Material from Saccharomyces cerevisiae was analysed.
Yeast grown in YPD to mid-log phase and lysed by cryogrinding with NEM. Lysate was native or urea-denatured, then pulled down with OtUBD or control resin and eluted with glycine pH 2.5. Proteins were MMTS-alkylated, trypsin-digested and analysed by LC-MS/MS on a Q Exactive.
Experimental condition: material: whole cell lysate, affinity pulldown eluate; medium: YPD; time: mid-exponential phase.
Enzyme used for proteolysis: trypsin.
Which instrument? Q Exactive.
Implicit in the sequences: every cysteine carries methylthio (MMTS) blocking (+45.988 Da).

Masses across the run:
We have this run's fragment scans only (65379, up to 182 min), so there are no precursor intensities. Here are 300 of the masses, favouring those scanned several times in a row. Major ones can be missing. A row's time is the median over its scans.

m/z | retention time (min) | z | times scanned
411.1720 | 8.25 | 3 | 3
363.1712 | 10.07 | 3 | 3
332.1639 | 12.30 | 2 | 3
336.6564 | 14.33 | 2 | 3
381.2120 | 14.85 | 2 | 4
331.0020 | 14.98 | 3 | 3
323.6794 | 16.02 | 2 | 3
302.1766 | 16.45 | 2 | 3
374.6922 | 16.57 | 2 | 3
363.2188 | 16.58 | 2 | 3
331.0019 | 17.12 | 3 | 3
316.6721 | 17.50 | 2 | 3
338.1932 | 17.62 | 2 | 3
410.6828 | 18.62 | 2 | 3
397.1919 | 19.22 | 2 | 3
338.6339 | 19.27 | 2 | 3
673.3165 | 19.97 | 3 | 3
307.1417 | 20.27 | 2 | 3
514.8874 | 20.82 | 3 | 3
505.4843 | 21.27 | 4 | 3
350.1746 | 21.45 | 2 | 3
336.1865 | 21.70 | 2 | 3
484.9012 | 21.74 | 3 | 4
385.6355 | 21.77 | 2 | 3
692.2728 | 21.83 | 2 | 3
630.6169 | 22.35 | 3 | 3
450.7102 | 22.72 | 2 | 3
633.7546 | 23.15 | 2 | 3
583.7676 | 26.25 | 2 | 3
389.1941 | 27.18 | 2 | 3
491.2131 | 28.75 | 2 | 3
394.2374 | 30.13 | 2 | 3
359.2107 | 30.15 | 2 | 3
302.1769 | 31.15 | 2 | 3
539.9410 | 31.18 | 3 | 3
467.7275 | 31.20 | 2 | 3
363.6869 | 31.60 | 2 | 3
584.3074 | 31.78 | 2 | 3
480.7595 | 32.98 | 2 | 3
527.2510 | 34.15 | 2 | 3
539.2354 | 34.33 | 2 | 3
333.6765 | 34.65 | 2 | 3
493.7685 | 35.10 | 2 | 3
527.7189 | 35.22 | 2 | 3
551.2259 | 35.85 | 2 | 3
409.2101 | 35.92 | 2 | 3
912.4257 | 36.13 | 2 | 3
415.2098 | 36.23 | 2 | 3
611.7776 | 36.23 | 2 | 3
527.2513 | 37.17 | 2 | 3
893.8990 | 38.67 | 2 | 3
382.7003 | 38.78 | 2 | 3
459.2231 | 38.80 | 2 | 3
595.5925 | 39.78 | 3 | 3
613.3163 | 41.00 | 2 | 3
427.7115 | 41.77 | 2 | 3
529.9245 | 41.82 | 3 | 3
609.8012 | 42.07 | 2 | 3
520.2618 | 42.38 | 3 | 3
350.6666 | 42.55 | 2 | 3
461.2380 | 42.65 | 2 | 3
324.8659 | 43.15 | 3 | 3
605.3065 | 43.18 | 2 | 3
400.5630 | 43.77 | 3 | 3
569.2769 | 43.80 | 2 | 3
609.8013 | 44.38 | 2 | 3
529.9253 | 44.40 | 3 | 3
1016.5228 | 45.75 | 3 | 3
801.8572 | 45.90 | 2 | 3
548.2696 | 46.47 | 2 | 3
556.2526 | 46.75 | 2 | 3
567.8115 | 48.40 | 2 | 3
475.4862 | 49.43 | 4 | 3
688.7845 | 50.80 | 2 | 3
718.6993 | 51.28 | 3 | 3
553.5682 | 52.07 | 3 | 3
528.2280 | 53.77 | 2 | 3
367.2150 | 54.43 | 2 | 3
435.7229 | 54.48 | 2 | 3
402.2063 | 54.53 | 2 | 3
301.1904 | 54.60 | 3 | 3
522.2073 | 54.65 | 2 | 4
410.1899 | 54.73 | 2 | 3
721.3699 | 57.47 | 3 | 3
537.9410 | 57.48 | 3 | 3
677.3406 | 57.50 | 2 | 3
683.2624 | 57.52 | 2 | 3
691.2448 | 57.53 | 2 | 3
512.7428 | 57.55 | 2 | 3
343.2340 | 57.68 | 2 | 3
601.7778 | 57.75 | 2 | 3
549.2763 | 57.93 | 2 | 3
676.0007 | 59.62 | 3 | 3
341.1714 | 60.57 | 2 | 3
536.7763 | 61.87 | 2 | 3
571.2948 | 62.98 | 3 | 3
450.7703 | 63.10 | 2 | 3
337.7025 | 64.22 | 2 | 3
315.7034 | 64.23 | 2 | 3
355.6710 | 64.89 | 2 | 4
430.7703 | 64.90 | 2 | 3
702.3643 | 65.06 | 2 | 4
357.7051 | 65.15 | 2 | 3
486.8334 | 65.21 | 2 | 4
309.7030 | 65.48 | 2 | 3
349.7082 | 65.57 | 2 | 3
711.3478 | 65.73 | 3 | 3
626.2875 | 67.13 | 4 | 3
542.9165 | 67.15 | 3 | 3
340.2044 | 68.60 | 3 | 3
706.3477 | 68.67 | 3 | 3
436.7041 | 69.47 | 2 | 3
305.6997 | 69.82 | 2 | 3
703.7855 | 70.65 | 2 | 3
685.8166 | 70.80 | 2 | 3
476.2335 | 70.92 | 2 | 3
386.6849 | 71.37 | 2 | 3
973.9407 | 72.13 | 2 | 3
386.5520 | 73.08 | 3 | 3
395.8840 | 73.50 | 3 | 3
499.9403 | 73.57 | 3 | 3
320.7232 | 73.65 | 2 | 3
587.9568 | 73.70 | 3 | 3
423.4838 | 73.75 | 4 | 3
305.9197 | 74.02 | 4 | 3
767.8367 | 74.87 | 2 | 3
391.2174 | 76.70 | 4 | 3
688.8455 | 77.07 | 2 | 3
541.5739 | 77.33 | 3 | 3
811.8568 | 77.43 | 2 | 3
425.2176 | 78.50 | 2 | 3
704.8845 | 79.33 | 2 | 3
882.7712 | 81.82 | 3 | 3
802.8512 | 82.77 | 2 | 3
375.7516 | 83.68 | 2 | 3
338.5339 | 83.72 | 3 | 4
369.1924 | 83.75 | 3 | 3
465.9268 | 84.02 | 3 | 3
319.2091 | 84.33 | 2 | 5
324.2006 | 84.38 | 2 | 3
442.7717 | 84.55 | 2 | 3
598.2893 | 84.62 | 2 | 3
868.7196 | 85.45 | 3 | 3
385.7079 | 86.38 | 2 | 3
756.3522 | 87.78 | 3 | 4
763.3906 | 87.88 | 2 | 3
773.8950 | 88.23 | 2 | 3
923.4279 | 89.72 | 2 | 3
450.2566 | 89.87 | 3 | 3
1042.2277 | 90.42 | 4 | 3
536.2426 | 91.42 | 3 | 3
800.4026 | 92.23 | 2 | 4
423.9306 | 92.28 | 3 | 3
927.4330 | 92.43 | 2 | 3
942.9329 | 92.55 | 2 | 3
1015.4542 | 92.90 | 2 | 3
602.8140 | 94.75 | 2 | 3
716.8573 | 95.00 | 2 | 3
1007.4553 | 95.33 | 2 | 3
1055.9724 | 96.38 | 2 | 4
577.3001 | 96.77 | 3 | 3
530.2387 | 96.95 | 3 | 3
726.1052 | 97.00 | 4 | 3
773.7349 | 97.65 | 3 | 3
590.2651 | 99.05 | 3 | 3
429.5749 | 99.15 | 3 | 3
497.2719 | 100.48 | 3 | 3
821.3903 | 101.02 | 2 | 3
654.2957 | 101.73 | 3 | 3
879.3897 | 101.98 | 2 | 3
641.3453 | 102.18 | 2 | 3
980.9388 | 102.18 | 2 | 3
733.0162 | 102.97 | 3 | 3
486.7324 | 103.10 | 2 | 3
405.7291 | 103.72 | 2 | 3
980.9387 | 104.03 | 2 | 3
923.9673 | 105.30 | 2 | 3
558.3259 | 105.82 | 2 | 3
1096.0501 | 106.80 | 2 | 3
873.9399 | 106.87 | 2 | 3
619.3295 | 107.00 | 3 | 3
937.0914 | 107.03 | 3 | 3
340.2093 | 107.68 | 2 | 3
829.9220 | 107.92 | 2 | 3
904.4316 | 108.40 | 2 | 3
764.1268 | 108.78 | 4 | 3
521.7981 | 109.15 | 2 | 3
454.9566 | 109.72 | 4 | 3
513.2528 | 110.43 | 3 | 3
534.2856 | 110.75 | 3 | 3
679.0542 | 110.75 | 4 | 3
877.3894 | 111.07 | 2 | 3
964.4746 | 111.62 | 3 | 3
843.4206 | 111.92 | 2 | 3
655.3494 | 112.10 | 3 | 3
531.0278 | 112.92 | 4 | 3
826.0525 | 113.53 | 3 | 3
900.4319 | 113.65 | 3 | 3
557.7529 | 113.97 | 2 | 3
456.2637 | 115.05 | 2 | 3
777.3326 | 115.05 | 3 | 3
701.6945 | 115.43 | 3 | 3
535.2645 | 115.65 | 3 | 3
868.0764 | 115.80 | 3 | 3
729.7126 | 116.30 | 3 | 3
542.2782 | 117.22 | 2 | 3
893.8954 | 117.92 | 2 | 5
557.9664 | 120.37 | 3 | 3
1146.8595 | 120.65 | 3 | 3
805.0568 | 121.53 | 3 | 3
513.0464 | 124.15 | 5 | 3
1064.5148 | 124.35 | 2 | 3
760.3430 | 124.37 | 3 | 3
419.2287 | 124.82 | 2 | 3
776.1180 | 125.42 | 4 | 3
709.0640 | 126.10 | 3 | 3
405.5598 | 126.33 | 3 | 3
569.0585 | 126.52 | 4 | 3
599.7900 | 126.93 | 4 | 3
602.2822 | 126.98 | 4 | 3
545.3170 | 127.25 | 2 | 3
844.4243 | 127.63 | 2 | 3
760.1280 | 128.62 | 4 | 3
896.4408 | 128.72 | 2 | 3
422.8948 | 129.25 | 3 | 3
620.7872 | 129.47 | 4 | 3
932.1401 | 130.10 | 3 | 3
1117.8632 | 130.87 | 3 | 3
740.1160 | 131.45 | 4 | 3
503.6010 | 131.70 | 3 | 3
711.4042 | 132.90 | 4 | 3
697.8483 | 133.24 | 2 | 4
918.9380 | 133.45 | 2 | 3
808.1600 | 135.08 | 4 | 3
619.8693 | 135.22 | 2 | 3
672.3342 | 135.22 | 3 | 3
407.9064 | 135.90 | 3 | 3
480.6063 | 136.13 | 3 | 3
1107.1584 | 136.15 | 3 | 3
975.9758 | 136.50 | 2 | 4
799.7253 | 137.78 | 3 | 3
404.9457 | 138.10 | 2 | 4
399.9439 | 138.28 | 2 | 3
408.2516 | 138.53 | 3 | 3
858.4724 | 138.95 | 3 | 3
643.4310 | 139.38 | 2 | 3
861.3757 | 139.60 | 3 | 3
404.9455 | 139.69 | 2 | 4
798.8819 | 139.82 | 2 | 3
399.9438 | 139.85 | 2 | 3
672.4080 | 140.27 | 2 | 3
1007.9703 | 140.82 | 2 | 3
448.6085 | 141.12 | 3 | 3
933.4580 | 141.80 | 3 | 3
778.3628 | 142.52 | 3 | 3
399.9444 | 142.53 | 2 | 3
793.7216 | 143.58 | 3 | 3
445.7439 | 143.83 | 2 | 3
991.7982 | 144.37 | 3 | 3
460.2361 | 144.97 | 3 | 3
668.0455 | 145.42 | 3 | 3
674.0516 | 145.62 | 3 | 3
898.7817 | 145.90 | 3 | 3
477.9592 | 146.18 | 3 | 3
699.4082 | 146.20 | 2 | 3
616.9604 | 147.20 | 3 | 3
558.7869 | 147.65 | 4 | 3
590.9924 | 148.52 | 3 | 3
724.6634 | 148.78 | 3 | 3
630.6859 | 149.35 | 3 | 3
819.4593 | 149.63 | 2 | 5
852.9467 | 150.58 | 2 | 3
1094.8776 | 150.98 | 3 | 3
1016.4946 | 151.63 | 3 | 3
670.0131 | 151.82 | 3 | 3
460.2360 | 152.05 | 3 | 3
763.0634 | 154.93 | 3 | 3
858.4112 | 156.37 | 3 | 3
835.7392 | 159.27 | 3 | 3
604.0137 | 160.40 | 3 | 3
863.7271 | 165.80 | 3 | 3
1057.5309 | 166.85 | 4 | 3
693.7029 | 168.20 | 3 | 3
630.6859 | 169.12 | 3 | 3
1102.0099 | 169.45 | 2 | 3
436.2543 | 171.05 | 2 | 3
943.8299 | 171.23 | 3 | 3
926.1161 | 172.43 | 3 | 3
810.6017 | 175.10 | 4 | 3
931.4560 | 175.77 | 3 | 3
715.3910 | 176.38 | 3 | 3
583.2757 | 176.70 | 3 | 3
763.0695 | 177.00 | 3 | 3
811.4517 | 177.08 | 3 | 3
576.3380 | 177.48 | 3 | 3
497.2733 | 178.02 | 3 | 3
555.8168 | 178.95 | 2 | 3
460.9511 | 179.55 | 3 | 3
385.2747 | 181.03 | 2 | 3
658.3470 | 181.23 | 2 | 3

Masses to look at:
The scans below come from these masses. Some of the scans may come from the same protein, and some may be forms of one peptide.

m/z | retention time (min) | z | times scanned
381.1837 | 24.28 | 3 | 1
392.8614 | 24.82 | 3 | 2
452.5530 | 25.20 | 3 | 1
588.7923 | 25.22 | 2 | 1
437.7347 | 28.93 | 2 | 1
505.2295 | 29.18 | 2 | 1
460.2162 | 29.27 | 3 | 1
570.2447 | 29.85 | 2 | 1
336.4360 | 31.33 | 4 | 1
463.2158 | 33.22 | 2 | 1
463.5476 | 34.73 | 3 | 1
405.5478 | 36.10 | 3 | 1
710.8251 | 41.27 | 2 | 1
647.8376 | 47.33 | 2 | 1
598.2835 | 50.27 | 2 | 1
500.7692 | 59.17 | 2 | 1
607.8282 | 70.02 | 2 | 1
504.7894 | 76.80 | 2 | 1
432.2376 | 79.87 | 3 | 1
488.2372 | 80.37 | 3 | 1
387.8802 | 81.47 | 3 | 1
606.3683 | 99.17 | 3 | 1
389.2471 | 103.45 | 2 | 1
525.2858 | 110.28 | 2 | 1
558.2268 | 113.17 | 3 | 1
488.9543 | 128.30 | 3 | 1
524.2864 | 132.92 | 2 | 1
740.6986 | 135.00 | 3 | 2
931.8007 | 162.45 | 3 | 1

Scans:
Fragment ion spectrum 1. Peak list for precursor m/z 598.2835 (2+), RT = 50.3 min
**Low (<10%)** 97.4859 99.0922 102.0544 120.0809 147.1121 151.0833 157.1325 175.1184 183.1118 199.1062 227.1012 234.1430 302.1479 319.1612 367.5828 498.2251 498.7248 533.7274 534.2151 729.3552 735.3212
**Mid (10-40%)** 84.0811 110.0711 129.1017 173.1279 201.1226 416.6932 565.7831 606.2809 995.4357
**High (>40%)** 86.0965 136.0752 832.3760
Annotation: Imm-L/I 86.0965, Imm-E 102.0544, Imm-Y 136.0752, a2 173.1279, y1 175.1184, b2-H2O 183.1118, int. PE-CO 199.1062, b2 201.1226, int. PE 227.1012, y7++ 416.6932, y8++ 498.2251, y8++ M+1 498.7248, y5 606.2809, y6 735.3212, y7 832.3760, y8 995.4357
Putative IDs: {"SLYPENESTR": "high"}
Protein: GLC7-interacting protein 3 (GIP3, Q03016)

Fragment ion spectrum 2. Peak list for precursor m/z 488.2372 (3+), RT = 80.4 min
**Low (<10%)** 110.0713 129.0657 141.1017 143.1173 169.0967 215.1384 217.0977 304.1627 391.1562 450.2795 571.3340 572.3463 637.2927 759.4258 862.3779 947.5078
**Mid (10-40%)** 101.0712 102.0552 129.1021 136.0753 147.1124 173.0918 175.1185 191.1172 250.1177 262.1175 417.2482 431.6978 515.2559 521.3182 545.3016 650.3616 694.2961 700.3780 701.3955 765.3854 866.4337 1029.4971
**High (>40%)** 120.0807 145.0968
Annotation: Imm-E 102.0552, Imm-F 120.0807, y1-H2O 129.1021, Imm-Y 136.0753, a2 145.0968, y1 147.1124, b2 173.0918, int. FN 262.1175, y3 450.2795, y8++ 515.2559, y4 521.3182, y10-NH3++ 637.2927, y5 650.3616, y6 765.3854, y7 866.4337, y8 1029.4971
Putative IDs: {"TAFNYTDEAFRK": "high"}
Protein: Probable ATP-dependent RNA helicase DHR1 (ECM16, Q04217)

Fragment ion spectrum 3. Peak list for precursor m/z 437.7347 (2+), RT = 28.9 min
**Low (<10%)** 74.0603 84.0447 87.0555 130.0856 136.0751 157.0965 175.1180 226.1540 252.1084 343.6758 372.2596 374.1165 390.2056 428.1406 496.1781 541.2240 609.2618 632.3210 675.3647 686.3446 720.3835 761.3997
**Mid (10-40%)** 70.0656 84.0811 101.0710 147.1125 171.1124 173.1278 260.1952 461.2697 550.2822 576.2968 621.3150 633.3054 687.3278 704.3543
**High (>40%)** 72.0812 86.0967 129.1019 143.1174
Annotation: Imm-V 72.0812, Imm-Q-NH3 84.0447, Imm-K-NH3 84.0811, Imm-L/I 86.0967, Imm-N 87.0555, Imm-Q 101.0710, y1-H2O 129.1019, y1-NH3 130.0856, a2 143.1174, y1 147.1125, b2 171.1124, y2 260.1952, y6-H2O++ 343.6758, y4 461.2697, y5 576.2968, y6-H2O 686.3446, y6-NH3 687.3278, y6 704.3543
Putative IDs: {"AVQDSNLK": "high"}
Protein: Histidinol-phosphate aminotransferase (HIS5, P07172)

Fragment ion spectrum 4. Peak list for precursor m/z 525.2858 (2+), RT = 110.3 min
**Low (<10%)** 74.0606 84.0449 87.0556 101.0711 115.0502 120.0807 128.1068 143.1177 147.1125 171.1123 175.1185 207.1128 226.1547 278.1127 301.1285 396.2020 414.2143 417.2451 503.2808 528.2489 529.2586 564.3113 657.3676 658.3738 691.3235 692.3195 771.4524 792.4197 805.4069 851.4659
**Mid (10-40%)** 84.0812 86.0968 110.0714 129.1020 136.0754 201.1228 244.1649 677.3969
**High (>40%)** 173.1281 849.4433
Annotation: a1 74.0606, Imm-E-H2O 84.0449, Imm-L/I 86.0968, Imm-F 120.0807, a2 173.1281, y1 175.1185, b2 201.1228, y3 417.2451, y4 564.3113, y5 677.3969, y6 792.4197, y7 849.4433
Putative IDs: {"TVGDLFLER": "high"}
Protein: Protein arginine N-methyltransferase 2 (RMT2, Q03305)

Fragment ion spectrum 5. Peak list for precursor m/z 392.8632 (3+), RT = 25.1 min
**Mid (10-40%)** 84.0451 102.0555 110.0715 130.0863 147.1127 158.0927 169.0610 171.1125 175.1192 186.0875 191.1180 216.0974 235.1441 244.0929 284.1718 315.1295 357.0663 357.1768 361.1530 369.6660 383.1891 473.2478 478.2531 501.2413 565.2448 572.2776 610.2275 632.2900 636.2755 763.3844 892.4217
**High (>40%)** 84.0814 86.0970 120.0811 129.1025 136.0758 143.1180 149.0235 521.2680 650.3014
Annotation: Imm-E-H2O 84.0451, Imm-K-NH3 84.0814, Imm-L/I 86.0970, Imm-E 102.0555, Imm-H 110.0715, y1-H2O 129.1025, y1-NH3 130.0863, a2 143.1180, y1 147.1127, b2 171.1125, y2 284.1718, int. ANE 315.1295, int. NEL 357.1768, y4 478.2531, y6-H2O 632.2900, y6 650.3014, y7 763.3844, y8 892.4217
Putative IDs: {"VANELGDHGHK": "high"}
Protein: Probable ATP-dependent RNA helicase DHR1 (ECM16, Q04217)

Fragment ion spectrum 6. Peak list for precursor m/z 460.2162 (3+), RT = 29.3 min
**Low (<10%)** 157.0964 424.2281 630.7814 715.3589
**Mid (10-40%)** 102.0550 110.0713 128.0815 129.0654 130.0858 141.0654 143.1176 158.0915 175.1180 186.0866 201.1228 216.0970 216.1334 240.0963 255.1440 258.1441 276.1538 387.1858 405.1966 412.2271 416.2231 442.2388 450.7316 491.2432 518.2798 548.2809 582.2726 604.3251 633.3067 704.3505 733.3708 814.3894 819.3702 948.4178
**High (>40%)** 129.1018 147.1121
Annotation: Imm-E 102.0550, y1-H2O 129.1018, y1-NH3 130.0858, y1 147.1121, b2 216.0970, y2-H2O 258.1441, y2 276.1538, y3-H2O 387.1858, y3 405.1966, y4 518.2798, y10++ 582.2726, y11-NH3++ 630.7814, y5 633.3067, y6 704.3505, y7 819.3702, y8 948.4178
Putative IDs: {"TNSKEDADIEEK": "high"}
Protein: Arginine permease CAN1 (CAN1, P04817)

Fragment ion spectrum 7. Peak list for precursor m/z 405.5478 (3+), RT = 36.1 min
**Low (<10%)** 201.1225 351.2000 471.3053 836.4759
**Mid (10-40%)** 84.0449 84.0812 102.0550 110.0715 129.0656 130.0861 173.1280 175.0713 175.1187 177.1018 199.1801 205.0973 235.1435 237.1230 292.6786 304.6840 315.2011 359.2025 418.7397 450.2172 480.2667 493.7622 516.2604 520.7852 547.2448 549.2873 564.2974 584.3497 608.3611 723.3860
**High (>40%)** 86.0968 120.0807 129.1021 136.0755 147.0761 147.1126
Annotation: Imm-K-NH3 84.0812, Imm-L/I 86.0968, Imm-H 110.0715, Imm-F 120.0807, y1-H2O 129.1021, y1-NH3 130.0861, a2 147.0761, y1 147.1126, b2 175.0713, int. GF-CO 177.1018, y2-NH3 201.1225, int. GF 205.0973, y5++ 304.6840, y3 315.2011, y7++ 418.7397, y4 471.3053, y9++ 520.7852, y10++ 564.2974, y5 608.3611, y6 723.3860, y7 836.4759
Putative IDs: {"SSGFIDHRPAK": "high"}
Protein: Probable ATP-dependent RNA helicase DHR1 (ECM16, Q04217)

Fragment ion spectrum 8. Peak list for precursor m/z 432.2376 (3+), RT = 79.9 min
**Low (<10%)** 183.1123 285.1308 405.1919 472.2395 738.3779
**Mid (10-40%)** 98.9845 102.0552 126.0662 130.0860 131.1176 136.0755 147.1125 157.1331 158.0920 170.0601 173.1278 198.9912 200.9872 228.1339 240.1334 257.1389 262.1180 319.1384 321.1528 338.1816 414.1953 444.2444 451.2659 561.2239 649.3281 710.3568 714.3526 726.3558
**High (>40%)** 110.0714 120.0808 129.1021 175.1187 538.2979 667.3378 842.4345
Annotation: Imm-E 102.0552, Imm-Y 136.0755, y1-NH3 158.0920, y1 175.1187, y2-NH3 321.1528, y2 338.1816, b4 444.2444, y3 451.2659, y4 538.2979, y5-H2O 649.3281, y5 667.3378, y6 738.3779
Putative IDs: {"IKSDLAESLYR": "high"}
Protein: GLC7-interacting protein 3 (GIP3, Q03016)

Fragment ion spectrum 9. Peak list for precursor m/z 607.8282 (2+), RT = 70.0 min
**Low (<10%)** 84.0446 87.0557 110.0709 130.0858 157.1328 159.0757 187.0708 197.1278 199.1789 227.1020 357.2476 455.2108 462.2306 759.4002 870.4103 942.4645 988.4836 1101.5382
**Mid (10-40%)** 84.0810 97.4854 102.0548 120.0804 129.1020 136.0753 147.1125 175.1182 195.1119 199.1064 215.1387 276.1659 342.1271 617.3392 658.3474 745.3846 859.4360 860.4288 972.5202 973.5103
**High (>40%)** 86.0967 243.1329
Annotation: Imm-E-H2O 84.0446, Imm-L/I 86.0967, Imm-N 87.0557, Imm-E 102.0548, y1 175.1182, a2 215.1387, b2 243.1329, y2 276.1659, y5 617.3392, y7 859.4360, y8 972.5202
Putative IDs: {"LELNQNNLTR": "high"}
Protein: Adenylate cyclase (CYR1, P08678)

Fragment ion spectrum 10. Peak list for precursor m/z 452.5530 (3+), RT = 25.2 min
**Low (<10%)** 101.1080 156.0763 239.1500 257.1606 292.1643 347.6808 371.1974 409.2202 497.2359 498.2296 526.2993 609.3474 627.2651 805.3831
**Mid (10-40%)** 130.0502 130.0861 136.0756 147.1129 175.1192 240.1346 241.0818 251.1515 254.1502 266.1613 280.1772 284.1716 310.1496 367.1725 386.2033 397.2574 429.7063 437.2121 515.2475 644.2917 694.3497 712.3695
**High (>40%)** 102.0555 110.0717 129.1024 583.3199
Annotation: a1 101.1080, Imm-E 102.0555, Imm-H 110.0717, y1-H2O 129.1024, y1-NH3 130.0861, y1 147.1129, b2-H2O 239.1500, b2-NH3 240.1346, int. LH 251.1515, b2 257.1606, y2-H2O 266.1613, y2 284.1716, y5++ 292.1643, y6-H2O++ 347.6808, b3 386.2033, y3 397.2574, int. GELH 437.2121, b4-H2O 497.2359, b4 515.2475, y4 526.2993, y5 583.3199, b5-NH3 627.2651, b5 644.2917, y6-H2O 694.3497, y6 712.3695
Putative IDs: {"KQEEEEGELHK": "high"}
Protein: GLC7-interacting protein 3 (GIP3, Q03016)

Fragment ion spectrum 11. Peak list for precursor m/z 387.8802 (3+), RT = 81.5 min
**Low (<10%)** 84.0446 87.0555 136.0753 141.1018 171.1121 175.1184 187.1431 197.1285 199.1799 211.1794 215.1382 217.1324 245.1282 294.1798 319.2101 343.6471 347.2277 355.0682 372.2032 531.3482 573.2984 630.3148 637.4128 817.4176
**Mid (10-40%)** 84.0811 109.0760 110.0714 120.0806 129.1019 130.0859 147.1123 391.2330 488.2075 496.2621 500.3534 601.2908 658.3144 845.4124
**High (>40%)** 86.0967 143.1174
Annotation: Imm-E-H2O 84.0446, Imm-K-NH3 84.0811, Imm-L/I 86.0967, Imm-F 120.0806, y1-H2O 129.1019, y1-NH3 130.0859, a2 143.1174, y1 147.1123, b2 171.1121, int. PF-CO 217.1324, int. PF 245.1282, y2 294.1798, y3 391.2330, int. SRDE 488.2075, y8++ 496.2621, a6 630.3148, b6 658.3144
Putative IDs: {"GISRDELPFK": "high"}
Protein: Arginine permease CAN1 (CAN1, P04817)

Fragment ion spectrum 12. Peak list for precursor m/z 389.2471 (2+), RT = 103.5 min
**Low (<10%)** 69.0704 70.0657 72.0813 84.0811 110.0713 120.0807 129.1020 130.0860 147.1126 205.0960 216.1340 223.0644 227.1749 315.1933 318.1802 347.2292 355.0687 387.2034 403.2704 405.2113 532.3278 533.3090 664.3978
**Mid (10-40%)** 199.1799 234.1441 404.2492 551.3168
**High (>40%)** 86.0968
Annotation: Imm-K-NH3 84.0811, Imm-L/I 86.0968, Imm-F 120.0807, y1-H2O 129.1020, y1-NH3 130.0860, y1 147.1126, a2 199.1799, int. FG 205.0960, y2-H2O 216.1340, b2 227.1749, y2 234.1441, int. LFG 318.1802, y3 347.2292, y4 404.2492, int. FGLS 405.2113, y5-H2O 533.3090, y5 551.3168, y6 664.3978
Putative IDs: {"ILFGLSK": "fairly high", "LLFGLSK": "very low"}
Protein: Arginine permease CAN1 (CAN1, P04817) (or a close relative)

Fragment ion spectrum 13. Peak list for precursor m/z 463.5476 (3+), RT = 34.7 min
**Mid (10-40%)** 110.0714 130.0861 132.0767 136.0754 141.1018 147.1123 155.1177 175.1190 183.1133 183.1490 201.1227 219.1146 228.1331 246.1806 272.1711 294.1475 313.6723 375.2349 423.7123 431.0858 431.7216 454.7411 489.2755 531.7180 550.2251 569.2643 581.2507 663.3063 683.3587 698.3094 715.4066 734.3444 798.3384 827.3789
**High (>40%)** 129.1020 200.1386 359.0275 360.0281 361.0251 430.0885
Annotation: Imm-H 110.0714, Imm-Y 136.0754, y1 175.1190, y5++ 313.6723, y3 375.2349, y7++ 423.7123, y4 489.2755, y6 683.3587
Putative IDs: {"NQNADYGHNISR": "fairly high"}
Protein: Adenylate cyclase (CYR1, P08678)

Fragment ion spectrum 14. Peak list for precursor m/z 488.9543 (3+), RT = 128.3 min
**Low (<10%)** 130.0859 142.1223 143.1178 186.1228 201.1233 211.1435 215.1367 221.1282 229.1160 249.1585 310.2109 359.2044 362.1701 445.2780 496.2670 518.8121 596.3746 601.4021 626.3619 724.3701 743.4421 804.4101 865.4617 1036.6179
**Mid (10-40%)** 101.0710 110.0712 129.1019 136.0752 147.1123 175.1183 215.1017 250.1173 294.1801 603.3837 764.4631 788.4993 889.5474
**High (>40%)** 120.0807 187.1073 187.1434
Annotation: Imm-F 120.0807, y1-H2O 129.1019, y1-NH3 130.0859, y1 147.1123, int. GK 186.1228, int. DV-CO 187.1073, a2 187.1434, int. ID-CO 201.1233, int. PL 211.1435, int. DV 215.1017, b2 215.1367, int. ID 229.1160, y2 294.1801, int. PLV 310.2109, int. DVF 362.1701, y8++ 445.2780, y9++ 518.8121, y5 603.3837, y7 788.4993, y8 889.5474, y9 1036.6179
Putative IDs: {"TIDVFTGKPLVFK": "high"}
Protein: GLC7-interacting protein 3 (GIP3, Q03016)

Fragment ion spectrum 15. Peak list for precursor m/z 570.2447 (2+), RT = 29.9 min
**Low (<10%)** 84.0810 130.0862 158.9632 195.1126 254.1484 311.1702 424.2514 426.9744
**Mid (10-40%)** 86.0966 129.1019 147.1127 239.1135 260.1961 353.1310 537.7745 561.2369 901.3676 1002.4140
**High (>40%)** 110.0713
Annotation: Imm-K-NH3 84.0810, Imm-H 110.0713, y1-H2O 129.1019, y1-NH3 130.0862, y1 147.1127, b2 239.1135, y3 353.1310, precursor-H2O++ 561.2369, y9 901.3676, y10 1002.4140
Putative IDs: {"HTSSSTSVGCK": "fairly high"}
Protein: GLC7-interacting protein 3 (GIP3, Q03016)

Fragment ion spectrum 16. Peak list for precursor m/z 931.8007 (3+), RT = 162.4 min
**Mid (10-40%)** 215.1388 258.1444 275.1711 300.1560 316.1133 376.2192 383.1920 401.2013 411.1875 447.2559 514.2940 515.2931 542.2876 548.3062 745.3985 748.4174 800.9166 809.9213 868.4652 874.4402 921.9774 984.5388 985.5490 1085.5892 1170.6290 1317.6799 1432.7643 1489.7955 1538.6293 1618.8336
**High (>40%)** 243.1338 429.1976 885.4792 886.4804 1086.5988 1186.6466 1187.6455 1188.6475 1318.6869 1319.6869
Annotation: nothing assigned
Putative IDs: unidentified

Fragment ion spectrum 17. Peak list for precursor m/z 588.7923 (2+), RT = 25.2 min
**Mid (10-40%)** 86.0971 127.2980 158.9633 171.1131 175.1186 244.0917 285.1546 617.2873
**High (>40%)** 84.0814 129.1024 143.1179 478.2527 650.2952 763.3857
The same neutral mass as scan 5, in a different charge state and at about the same time. Shared peaks include scan 5's b2, y4, y6 and y7.
Annotation: Imm-K-NH3 84.0814, Imm-L/I 86.0971, y1-H2O 129.1024, a2 143.1179, b2 171.1131, int. NE 244.0917, b3 285.1546, y4 478.2527, y6 650.2952, y7 763.3857
Putative IDs: {"VANELGDHGHK": "high"}
Protein: Probable ATP-dependent RNA helicase DHR1 (ECM16, Q04217)

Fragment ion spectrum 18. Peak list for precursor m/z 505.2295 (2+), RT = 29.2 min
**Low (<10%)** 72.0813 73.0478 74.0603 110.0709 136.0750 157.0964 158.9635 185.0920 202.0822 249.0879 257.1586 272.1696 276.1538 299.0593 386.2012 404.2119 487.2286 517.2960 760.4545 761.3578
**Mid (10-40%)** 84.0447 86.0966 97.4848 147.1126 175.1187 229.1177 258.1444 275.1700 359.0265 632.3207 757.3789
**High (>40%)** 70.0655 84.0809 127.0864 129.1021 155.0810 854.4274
Annotation: Imm-T 74.0603, Imm-E-H2O 84.0447, Imm-K-NH3 84.0809, Imm-L/I 86.0966, y1-H2O 129.1021, y1 147.1126, b2-CH4SO 185.0920, b2 249.0879, y2-H2O 257.1586, y2-NH3 258.1444, y2 275.1700, y3-H2O 386.2012, y3 404.2119, y4 517.2960, y5 632.3207, y6 761.3578
Putative IDs: {"M[+15.9949]TEDIEQK": "high"}
Protein: DNA-directed RNA polymerases I and III subunit RPAC2 (RPC19, P28000)

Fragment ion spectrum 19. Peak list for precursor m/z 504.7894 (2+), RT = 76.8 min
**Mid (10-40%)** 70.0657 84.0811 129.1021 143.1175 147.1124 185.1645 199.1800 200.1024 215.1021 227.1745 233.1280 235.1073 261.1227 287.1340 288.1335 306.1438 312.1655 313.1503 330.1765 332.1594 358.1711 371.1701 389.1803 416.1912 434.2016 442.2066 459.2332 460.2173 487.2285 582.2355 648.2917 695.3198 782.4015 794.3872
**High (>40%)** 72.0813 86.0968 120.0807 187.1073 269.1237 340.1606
Annotation: Imm-K-NH3 84.0811, Imm-L/I 86.0968, Imm-F 120.0807, y1-H2O 129.1021, y1 147.1124, a2 199.1800, b2 227.1745, int. SFA-H2O 288.1335, int. SFA 306.1438, y7 782.4015
Putative IDs: {"LLTSFATQK": "fairly high"}
Protein: GLC7-interacting protein 3 (GIP3, Q03016)

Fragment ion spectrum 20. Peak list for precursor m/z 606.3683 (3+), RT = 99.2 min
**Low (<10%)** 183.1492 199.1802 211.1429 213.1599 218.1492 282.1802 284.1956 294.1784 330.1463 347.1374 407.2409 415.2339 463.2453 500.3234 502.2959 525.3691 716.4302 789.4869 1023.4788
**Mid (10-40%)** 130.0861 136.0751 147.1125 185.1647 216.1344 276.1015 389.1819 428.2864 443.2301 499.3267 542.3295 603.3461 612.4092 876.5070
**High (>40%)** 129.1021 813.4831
Annotation: y1-H2O 129.1021, y1-NH3 130.0861, Imm-Y 136.0751, y1 147.1125, int. PL-CO 183.1492, int. PL 211.1429, int. SK 216.1344, b3-NH3 282.1802, int. GLL 284.1956, y8++ 407.2409, y5 502.2959, b5 525.3691, b10-H2O++ 542.3295, y6 603.3461, y7 716.4302, b7 789.4869, y8 813.4831, b8 876.5070
Putative IDs: {"KGLLLTYSKPLTGQGLK": "high"}
Protein: Probable ATP-dependent RNA helicase DHR1 (ECM16, Q04217)

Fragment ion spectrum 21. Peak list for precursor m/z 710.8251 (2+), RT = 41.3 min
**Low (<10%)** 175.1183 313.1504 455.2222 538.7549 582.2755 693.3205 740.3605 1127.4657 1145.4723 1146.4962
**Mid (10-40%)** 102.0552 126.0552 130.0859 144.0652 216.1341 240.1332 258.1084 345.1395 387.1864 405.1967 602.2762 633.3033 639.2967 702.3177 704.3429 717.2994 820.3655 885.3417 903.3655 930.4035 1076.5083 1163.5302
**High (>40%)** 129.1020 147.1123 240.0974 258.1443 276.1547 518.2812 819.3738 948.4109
Compared with scan 6, the neutral mass is about 42.01 Da heavier. Shared peaks include that scan's y2, y3, y4, y5, y6, y7, y8 and y10++. Moved by the same mass: that scan's b2 to 258.1084.
Annotation: Imm-E 102.0552, y1-H2O 129.1020, y1-NH3 130.0859, b1 144.0652, y1 147.1123, int. SK 216.1341, b2-H2O 240.0974, b2 258.1084, y2-H2O 258.1443, y2 276.1547, b3 345.1395, y3-H2O 387.1864, y3 405.1967, b4-H2O 455.2222, y4 518.2812, y9++ 538.7549, y10++ 582.2755, b5 602.2762, y5 633.3033, y11++ 639.2967, precursor-NH3++ 702.3177, y6 704.3429, b6 717.2994, y7 819.3738, b8 903.3655, y8-H2O 930.4035, y8 948.4109, y9 1076.5083, y10 1163.5302
Putative IDs: {"[+42.0106]-TNSKEDADIEEK": "high"}
Protein: Arginine permease CAN1 (CAN1, P04817)

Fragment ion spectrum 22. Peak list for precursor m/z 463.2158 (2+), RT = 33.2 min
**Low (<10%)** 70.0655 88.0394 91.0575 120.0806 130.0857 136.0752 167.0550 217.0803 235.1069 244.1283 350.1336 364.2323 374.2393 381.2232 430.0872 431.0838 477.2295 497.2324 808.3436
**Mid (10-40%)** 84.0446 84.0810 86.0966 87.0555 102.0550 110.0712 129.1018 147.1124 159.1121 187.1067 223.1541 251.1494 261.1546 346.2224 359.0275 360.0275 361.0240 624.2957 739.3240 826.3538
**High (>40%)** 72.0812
Annotation: Imm-V 72.0812, Imm-E-H2O 84.0446, Imm-K-NH3 84.0810, Imm-N 87.0555, Imm-D 88.0394, Imm-E 102.0550, Imm-F 120.0806, y1-H2O 129.1018, y1-NH3 130.0857, y1 147.1124, a2 159.1121, b2 187.1067, int. SE 217.0803, int. FS 235.1069, y2-NH3 244.1283, y2 261.1546, int. SDF 350.1336, y4 477.2295, y5 624.2957, y6 739.3240, y7-H2O 808.3436, y7 826.3538
Putative IDs: {"VSDFSENK": "high"}
Protein: Probable ATP-dependent RNA helicase DHR1 (ECM16, Q04217)

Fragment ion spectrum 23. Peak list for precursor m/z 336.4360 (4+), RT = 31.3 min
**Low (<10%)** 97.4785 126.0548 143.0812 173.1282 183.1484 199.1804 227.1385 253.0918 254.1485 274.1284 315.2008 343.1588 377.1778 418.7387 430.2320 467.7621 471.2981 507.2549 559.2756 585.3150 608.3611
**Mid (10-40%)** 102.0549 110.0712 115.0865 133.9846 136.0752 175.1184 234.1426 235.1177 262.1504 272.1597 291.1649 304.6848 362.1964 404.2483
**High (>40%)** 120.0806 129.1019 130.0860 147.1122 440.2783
Against scan 7, this peptide measures about 128.09 Da heavier. Shared peaks include scan 7's y1, y3, y4, y5, y5++ and y7++.
Annotation: Imm-H 110.0712, Imm-F 120.0806, y1-H2O 129.1019, y1-NH3 130.0860, b3-H2O++ 143.0812, y1 147.1122, int. DH 253.0918, y5++ 304.6848, y3 315.2008, b4-NH3 343.1588, y6++ 362.1964, y7++ 418.7387, y4 471.2981, b5 507.2549, y5 608.3611
Putative IDs: {"KSSGFIDHRPAK": "high"}
Protein: Probable ATP-dependent RNA helicase DHR1 (ECM16, Q04217)

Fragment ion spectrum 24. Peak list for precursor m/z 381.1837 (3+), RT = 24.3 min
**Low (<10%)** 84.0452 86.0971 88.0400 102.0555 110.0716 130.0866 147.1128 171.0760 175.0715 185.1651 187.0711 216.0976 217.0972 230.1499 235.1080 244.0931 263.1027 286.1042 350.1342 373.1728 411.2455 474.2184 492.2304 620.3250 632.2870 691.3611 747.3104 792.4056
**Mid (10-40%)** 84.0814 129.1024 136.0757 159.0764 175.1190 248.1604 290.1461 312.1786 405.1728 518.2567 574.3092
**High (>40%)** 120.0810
Annotation: Imm-E-H2O 84.0452, Imm-K-NH3 84.0814, Imm-D 88.0400, Imm-E 102.0555, Imm-F 120.0810, y1-H2O 129.1024, y1-NH3 130.0866, y1 147.1128, y2-H2O 230.1499, a2 235.1080, y2 248.1604, b2 263.1027, b3 350.1342, int. KED 373.1728, y4-H2O 474.2184, y4 492.2304, y5 620.3250, y6 691.3611, y7 792.4056
Putative IDs: {"FDSTAKEDTK": "high"}
Protein: Probable ATP-dependent RNA helicase DHR1 (ECM16, Q04217)

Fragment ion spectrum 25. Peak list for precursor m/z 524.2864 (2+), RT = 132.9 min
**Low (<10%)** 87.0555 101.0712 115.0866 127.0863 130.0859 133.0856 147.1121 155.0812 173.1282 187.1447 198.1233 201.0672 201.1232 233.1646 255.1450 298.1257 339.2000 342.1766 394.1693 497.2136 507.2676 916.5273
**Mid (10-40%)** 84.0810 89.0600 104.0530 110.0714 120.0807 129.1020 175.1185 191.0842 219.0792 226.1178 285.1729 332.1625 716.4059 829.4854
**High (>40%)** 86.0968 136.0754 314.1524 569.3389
Annotation: Imm-L/I 86.0968, Imm-M 104.0530, Imm-F 120.0807, int. SL-CO 173.1282, y1 175.1185, a2 191.0842, b2-H2O 201.0672, int. SL 201.1232, b2 219.0792, y2-NH3 255.1450, y5++ 285.1729, b3-H2O 314.1524, b3 332.1625, y3-NH3 342.1766, y5 569.3389, y6 716.4059, y7 829.4854, y8 916.5273
Putative IDs: {"MSLFPLSPR": "high"}
Protein: Probable ATP-dependent RNA helicase DHR1 (ECM16, Q04217)

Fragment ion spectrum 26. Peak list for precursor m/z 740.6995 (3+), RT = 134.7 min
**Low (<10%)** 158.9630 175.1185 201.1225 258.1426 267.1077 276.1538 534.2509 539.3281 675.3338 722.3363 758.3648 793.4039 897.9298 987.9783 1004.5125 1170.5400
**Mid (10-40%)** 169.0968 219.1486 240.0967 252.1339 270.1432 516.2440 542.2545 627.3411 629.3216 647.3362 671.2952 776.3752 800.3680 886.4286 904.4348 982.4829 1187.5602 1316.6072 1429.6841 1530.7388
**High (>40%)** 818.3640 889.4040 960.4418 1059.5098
Annotation: int. PA 169.0968, int. PAT-H2O 252.1339, b3 258.1426, int. EH 267.1077, int. PAT 270.1432, y2 276.1538, int. PATYT 534.2509, y4 542.2545, int. PATYTL 647.3362, y5 671.2952, y6-H2O 800.3680, y6 818.3640, y7 889.4040, y15++ 897.9298, y8 960.4418, y9 1059.5098, y10-NH3 1170.5400, y10 1187.5602, y11 1316.6072, y12 1429.6841, y13 1530.7388
Putative IDs: {"SGIPATYTLEQVAAFEHEEK": "high"}
Protein: Protein arginine N-methyltransferase 2 (RMT2, Q03305)

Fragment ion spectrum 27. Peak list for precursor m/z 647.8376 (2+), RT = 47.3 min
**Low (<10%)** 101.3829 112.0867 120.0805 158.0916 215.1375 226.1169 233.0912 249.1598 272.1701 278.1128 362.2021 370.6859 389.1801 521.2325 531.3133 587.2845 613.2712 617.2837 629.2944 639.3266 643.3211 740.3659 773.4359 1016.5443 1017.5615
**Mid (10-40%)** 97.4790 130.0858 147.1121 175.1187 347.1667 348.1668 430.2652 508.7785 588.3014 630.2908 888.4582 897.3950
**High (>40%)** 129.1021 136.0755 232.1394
Annotation: y1-H2O 129.1021, y1-NH3 130.0858, Imm-Y 136.0755, y1 147.1121, b2 278.1128, b3-NH3 389.1801, y4 430.2652, y9++ 508.7785, b4 521.2325, y5 531.3133, b5-NH3 617.2837, y6-NH3 643.3211, y7 773.4359, y8 888.4582, y9 1016.5443
Putative IDs: {"YNKDLETPVSK picked at isotope +1": "high"}
Protein: Probable ATP-dependent RNA helicase DHR1 (ECM16, Q04217)

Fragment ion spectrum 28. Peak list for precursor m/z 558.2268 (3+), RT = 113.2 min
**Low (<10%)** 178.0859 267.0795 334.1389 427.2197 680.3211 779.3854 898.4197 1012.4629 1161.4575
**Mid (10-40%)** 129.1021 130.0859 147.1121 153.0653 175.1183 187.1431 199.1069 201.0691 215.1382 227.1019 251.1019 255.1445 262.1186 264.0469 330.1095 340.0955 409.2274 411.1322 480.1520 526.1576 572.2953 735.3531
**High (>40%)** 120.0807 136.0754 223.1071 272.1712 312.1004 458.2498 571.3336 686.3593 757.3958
Annotation: Imm-F 120.0807, Imm-Y 136.0754, y1 175.1183, a2 223.1071, b2 251.1019, y2-NH3 255.1445, int. FN 262.1186, int. NC 264.0469, y2 272.1712, y3 409.2274, y4 572.2953, y5 735.3531, y6 898.4197, y7 1012.4629, y8 1161.4575
Putative IDs: {"SYFNCNYYYHPR": "high"}
Protein: Protein arginine N-methyltransferase 2 (RMT2, Q03305)

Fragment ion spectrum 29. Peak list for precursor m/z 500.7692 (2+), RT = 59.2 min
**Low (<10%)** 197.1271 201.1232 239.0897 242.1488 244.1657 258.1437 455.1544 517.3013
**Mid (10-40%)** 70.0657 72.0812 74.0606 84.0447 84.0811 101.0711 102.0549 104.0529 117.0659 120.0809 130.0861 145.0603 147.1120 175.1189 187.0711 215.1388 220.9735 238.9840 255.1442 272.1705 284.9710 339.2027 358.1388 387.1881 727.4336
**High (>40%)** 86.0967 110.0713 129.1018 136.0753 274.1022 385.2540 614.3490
Annotation: Imm-P 70.0657, Imm-E-H2O 84.0447, Imm-K-NH3 84.0811, Imm-L/I 86.0967, Imm-Q 101.0711, Imm-E 102.0549, a2 117.0659, y1-H2O 129.1018, y1-NH3 130.0861, b2 145.0603, y1 147.1120, int. GE 187.0711, int. LQ 242.1488, y2-H2O 258.1437, b3 274.1022, int. PLQ 339.2027, b4 387.1881, y4 517.3013, y5 614.3490, y6 727.4336
Putative IDs: {"SGELPLQEK": "high"}
Protein: GLC7-interacting protein 3 (GIP3, Q03016) (or a close relative)

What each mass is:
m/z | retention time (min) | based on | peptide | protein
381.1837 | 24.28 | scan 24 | FDSTAKEDTK | ECM16
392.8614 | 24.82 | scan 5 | VANELGDHGHK | ECM16
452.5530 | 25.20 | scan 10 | KQEEEEGELHK | GIP3
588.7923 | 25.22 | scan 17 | VANELGDHGHK | ECM16
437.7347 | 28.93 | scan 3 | AVQDSNLK | HIS5
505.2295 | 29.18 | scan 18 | M[+15.9949]TEDIEQK | RPC19
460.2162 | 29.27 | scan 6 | TNSKEDADIEEK | CAN1
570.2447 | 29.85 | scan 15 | HTSSSTSVGCK | GIP3
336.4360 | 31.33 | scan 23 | KSSGFIDHRPAK | ECM16
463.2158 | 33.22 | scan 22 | VSDFSENK | ECM16
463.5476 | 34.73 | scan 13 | NQNADYGHNISR | CYR1
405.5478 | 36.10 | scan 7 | SSGFIDHRPAK | ECM16
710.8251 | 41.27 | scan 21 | [+42.0106]-TNSKEDADIEEK | CAN1
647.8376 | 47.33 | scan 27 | YNKDLETPVSK picked at isotope +1 | ECM16
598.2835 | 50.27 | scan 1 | SLYPENESTR | GIP3
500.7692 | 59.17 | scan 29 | SGELPLQEK | GIP3 (or a close relative)
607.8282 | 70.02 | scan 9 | LELNQNNLTR | CYR1
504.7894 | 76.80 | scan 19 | LLTSFATQK | GIP3
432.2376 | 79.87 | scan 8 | IKSDLAESLYR | GIP3
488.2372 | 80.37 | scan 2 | TAFNYTDEAFRK | ECM16
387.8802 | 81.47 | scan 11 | GISRDELPFK | CAN1
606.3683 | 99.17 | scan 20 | KGLLLTYSKPLTGQGLK | ECM16
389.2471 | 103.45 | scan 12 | ILFGLSK | CAN1 (or a close relative)
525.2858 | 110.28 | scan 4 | TVGDLFLER | RMT2
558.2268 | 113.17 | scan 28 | SYFNCNYYYHPR | RMT2
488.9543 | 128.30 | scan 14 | TIDVFTGKPLVFK | GIP3
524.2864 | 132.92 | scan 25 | MSLFPLSPR | ECM16
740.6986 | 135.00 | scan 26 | SGIPATYTLEQVAAFEHEEK | RMT2
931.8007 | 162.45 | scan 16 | unknown | -

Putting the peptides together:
- Scans 1, 8, 10, 14, 15, 19 and 29: 7 peptides of GLC7-interacting protein 3 (GIP3, Q03016). These scans cover residues 594-604, 645-653, 977-985, 1072-1106 and 1116-1125 of its 1276 residues. 1 of the peptides could also come from a close relative.
- Scans 2, 5, 7, 17, 20, 22, 23, 24, 25 and 27: 9 peptides of Probable ATP-dependent RNA helicase DHR1 (ECM16, Q04217). These scans cover residues 208-219, 462-472, 479-488, 564-571, 598-609, 651-661, 902-910 and 1184-1200 of its 1267 residues.
- Scans 4, 26 and 28: 3 peptides of Protein arginine N-methyltransferase 2 (RMT2, Q03305). These scans cover residues 30-49, 114-122 and 397-408 of its 412 residues.
- Scans 6, 11, 12 and 21: 3 peptides of Arginine permease CAN1 (CAN1, P04817). These scans cover residues 2-13, 400-406 and 482-491 of its 590 residues. 1 of the peptides could also come from a close relative.
- Scans 9 and 13: 2 peptides of Adenylate cyclase (CYR1, P08678). These scans cover residues 1069-1078 and 1396-1407 of its 2026 residues.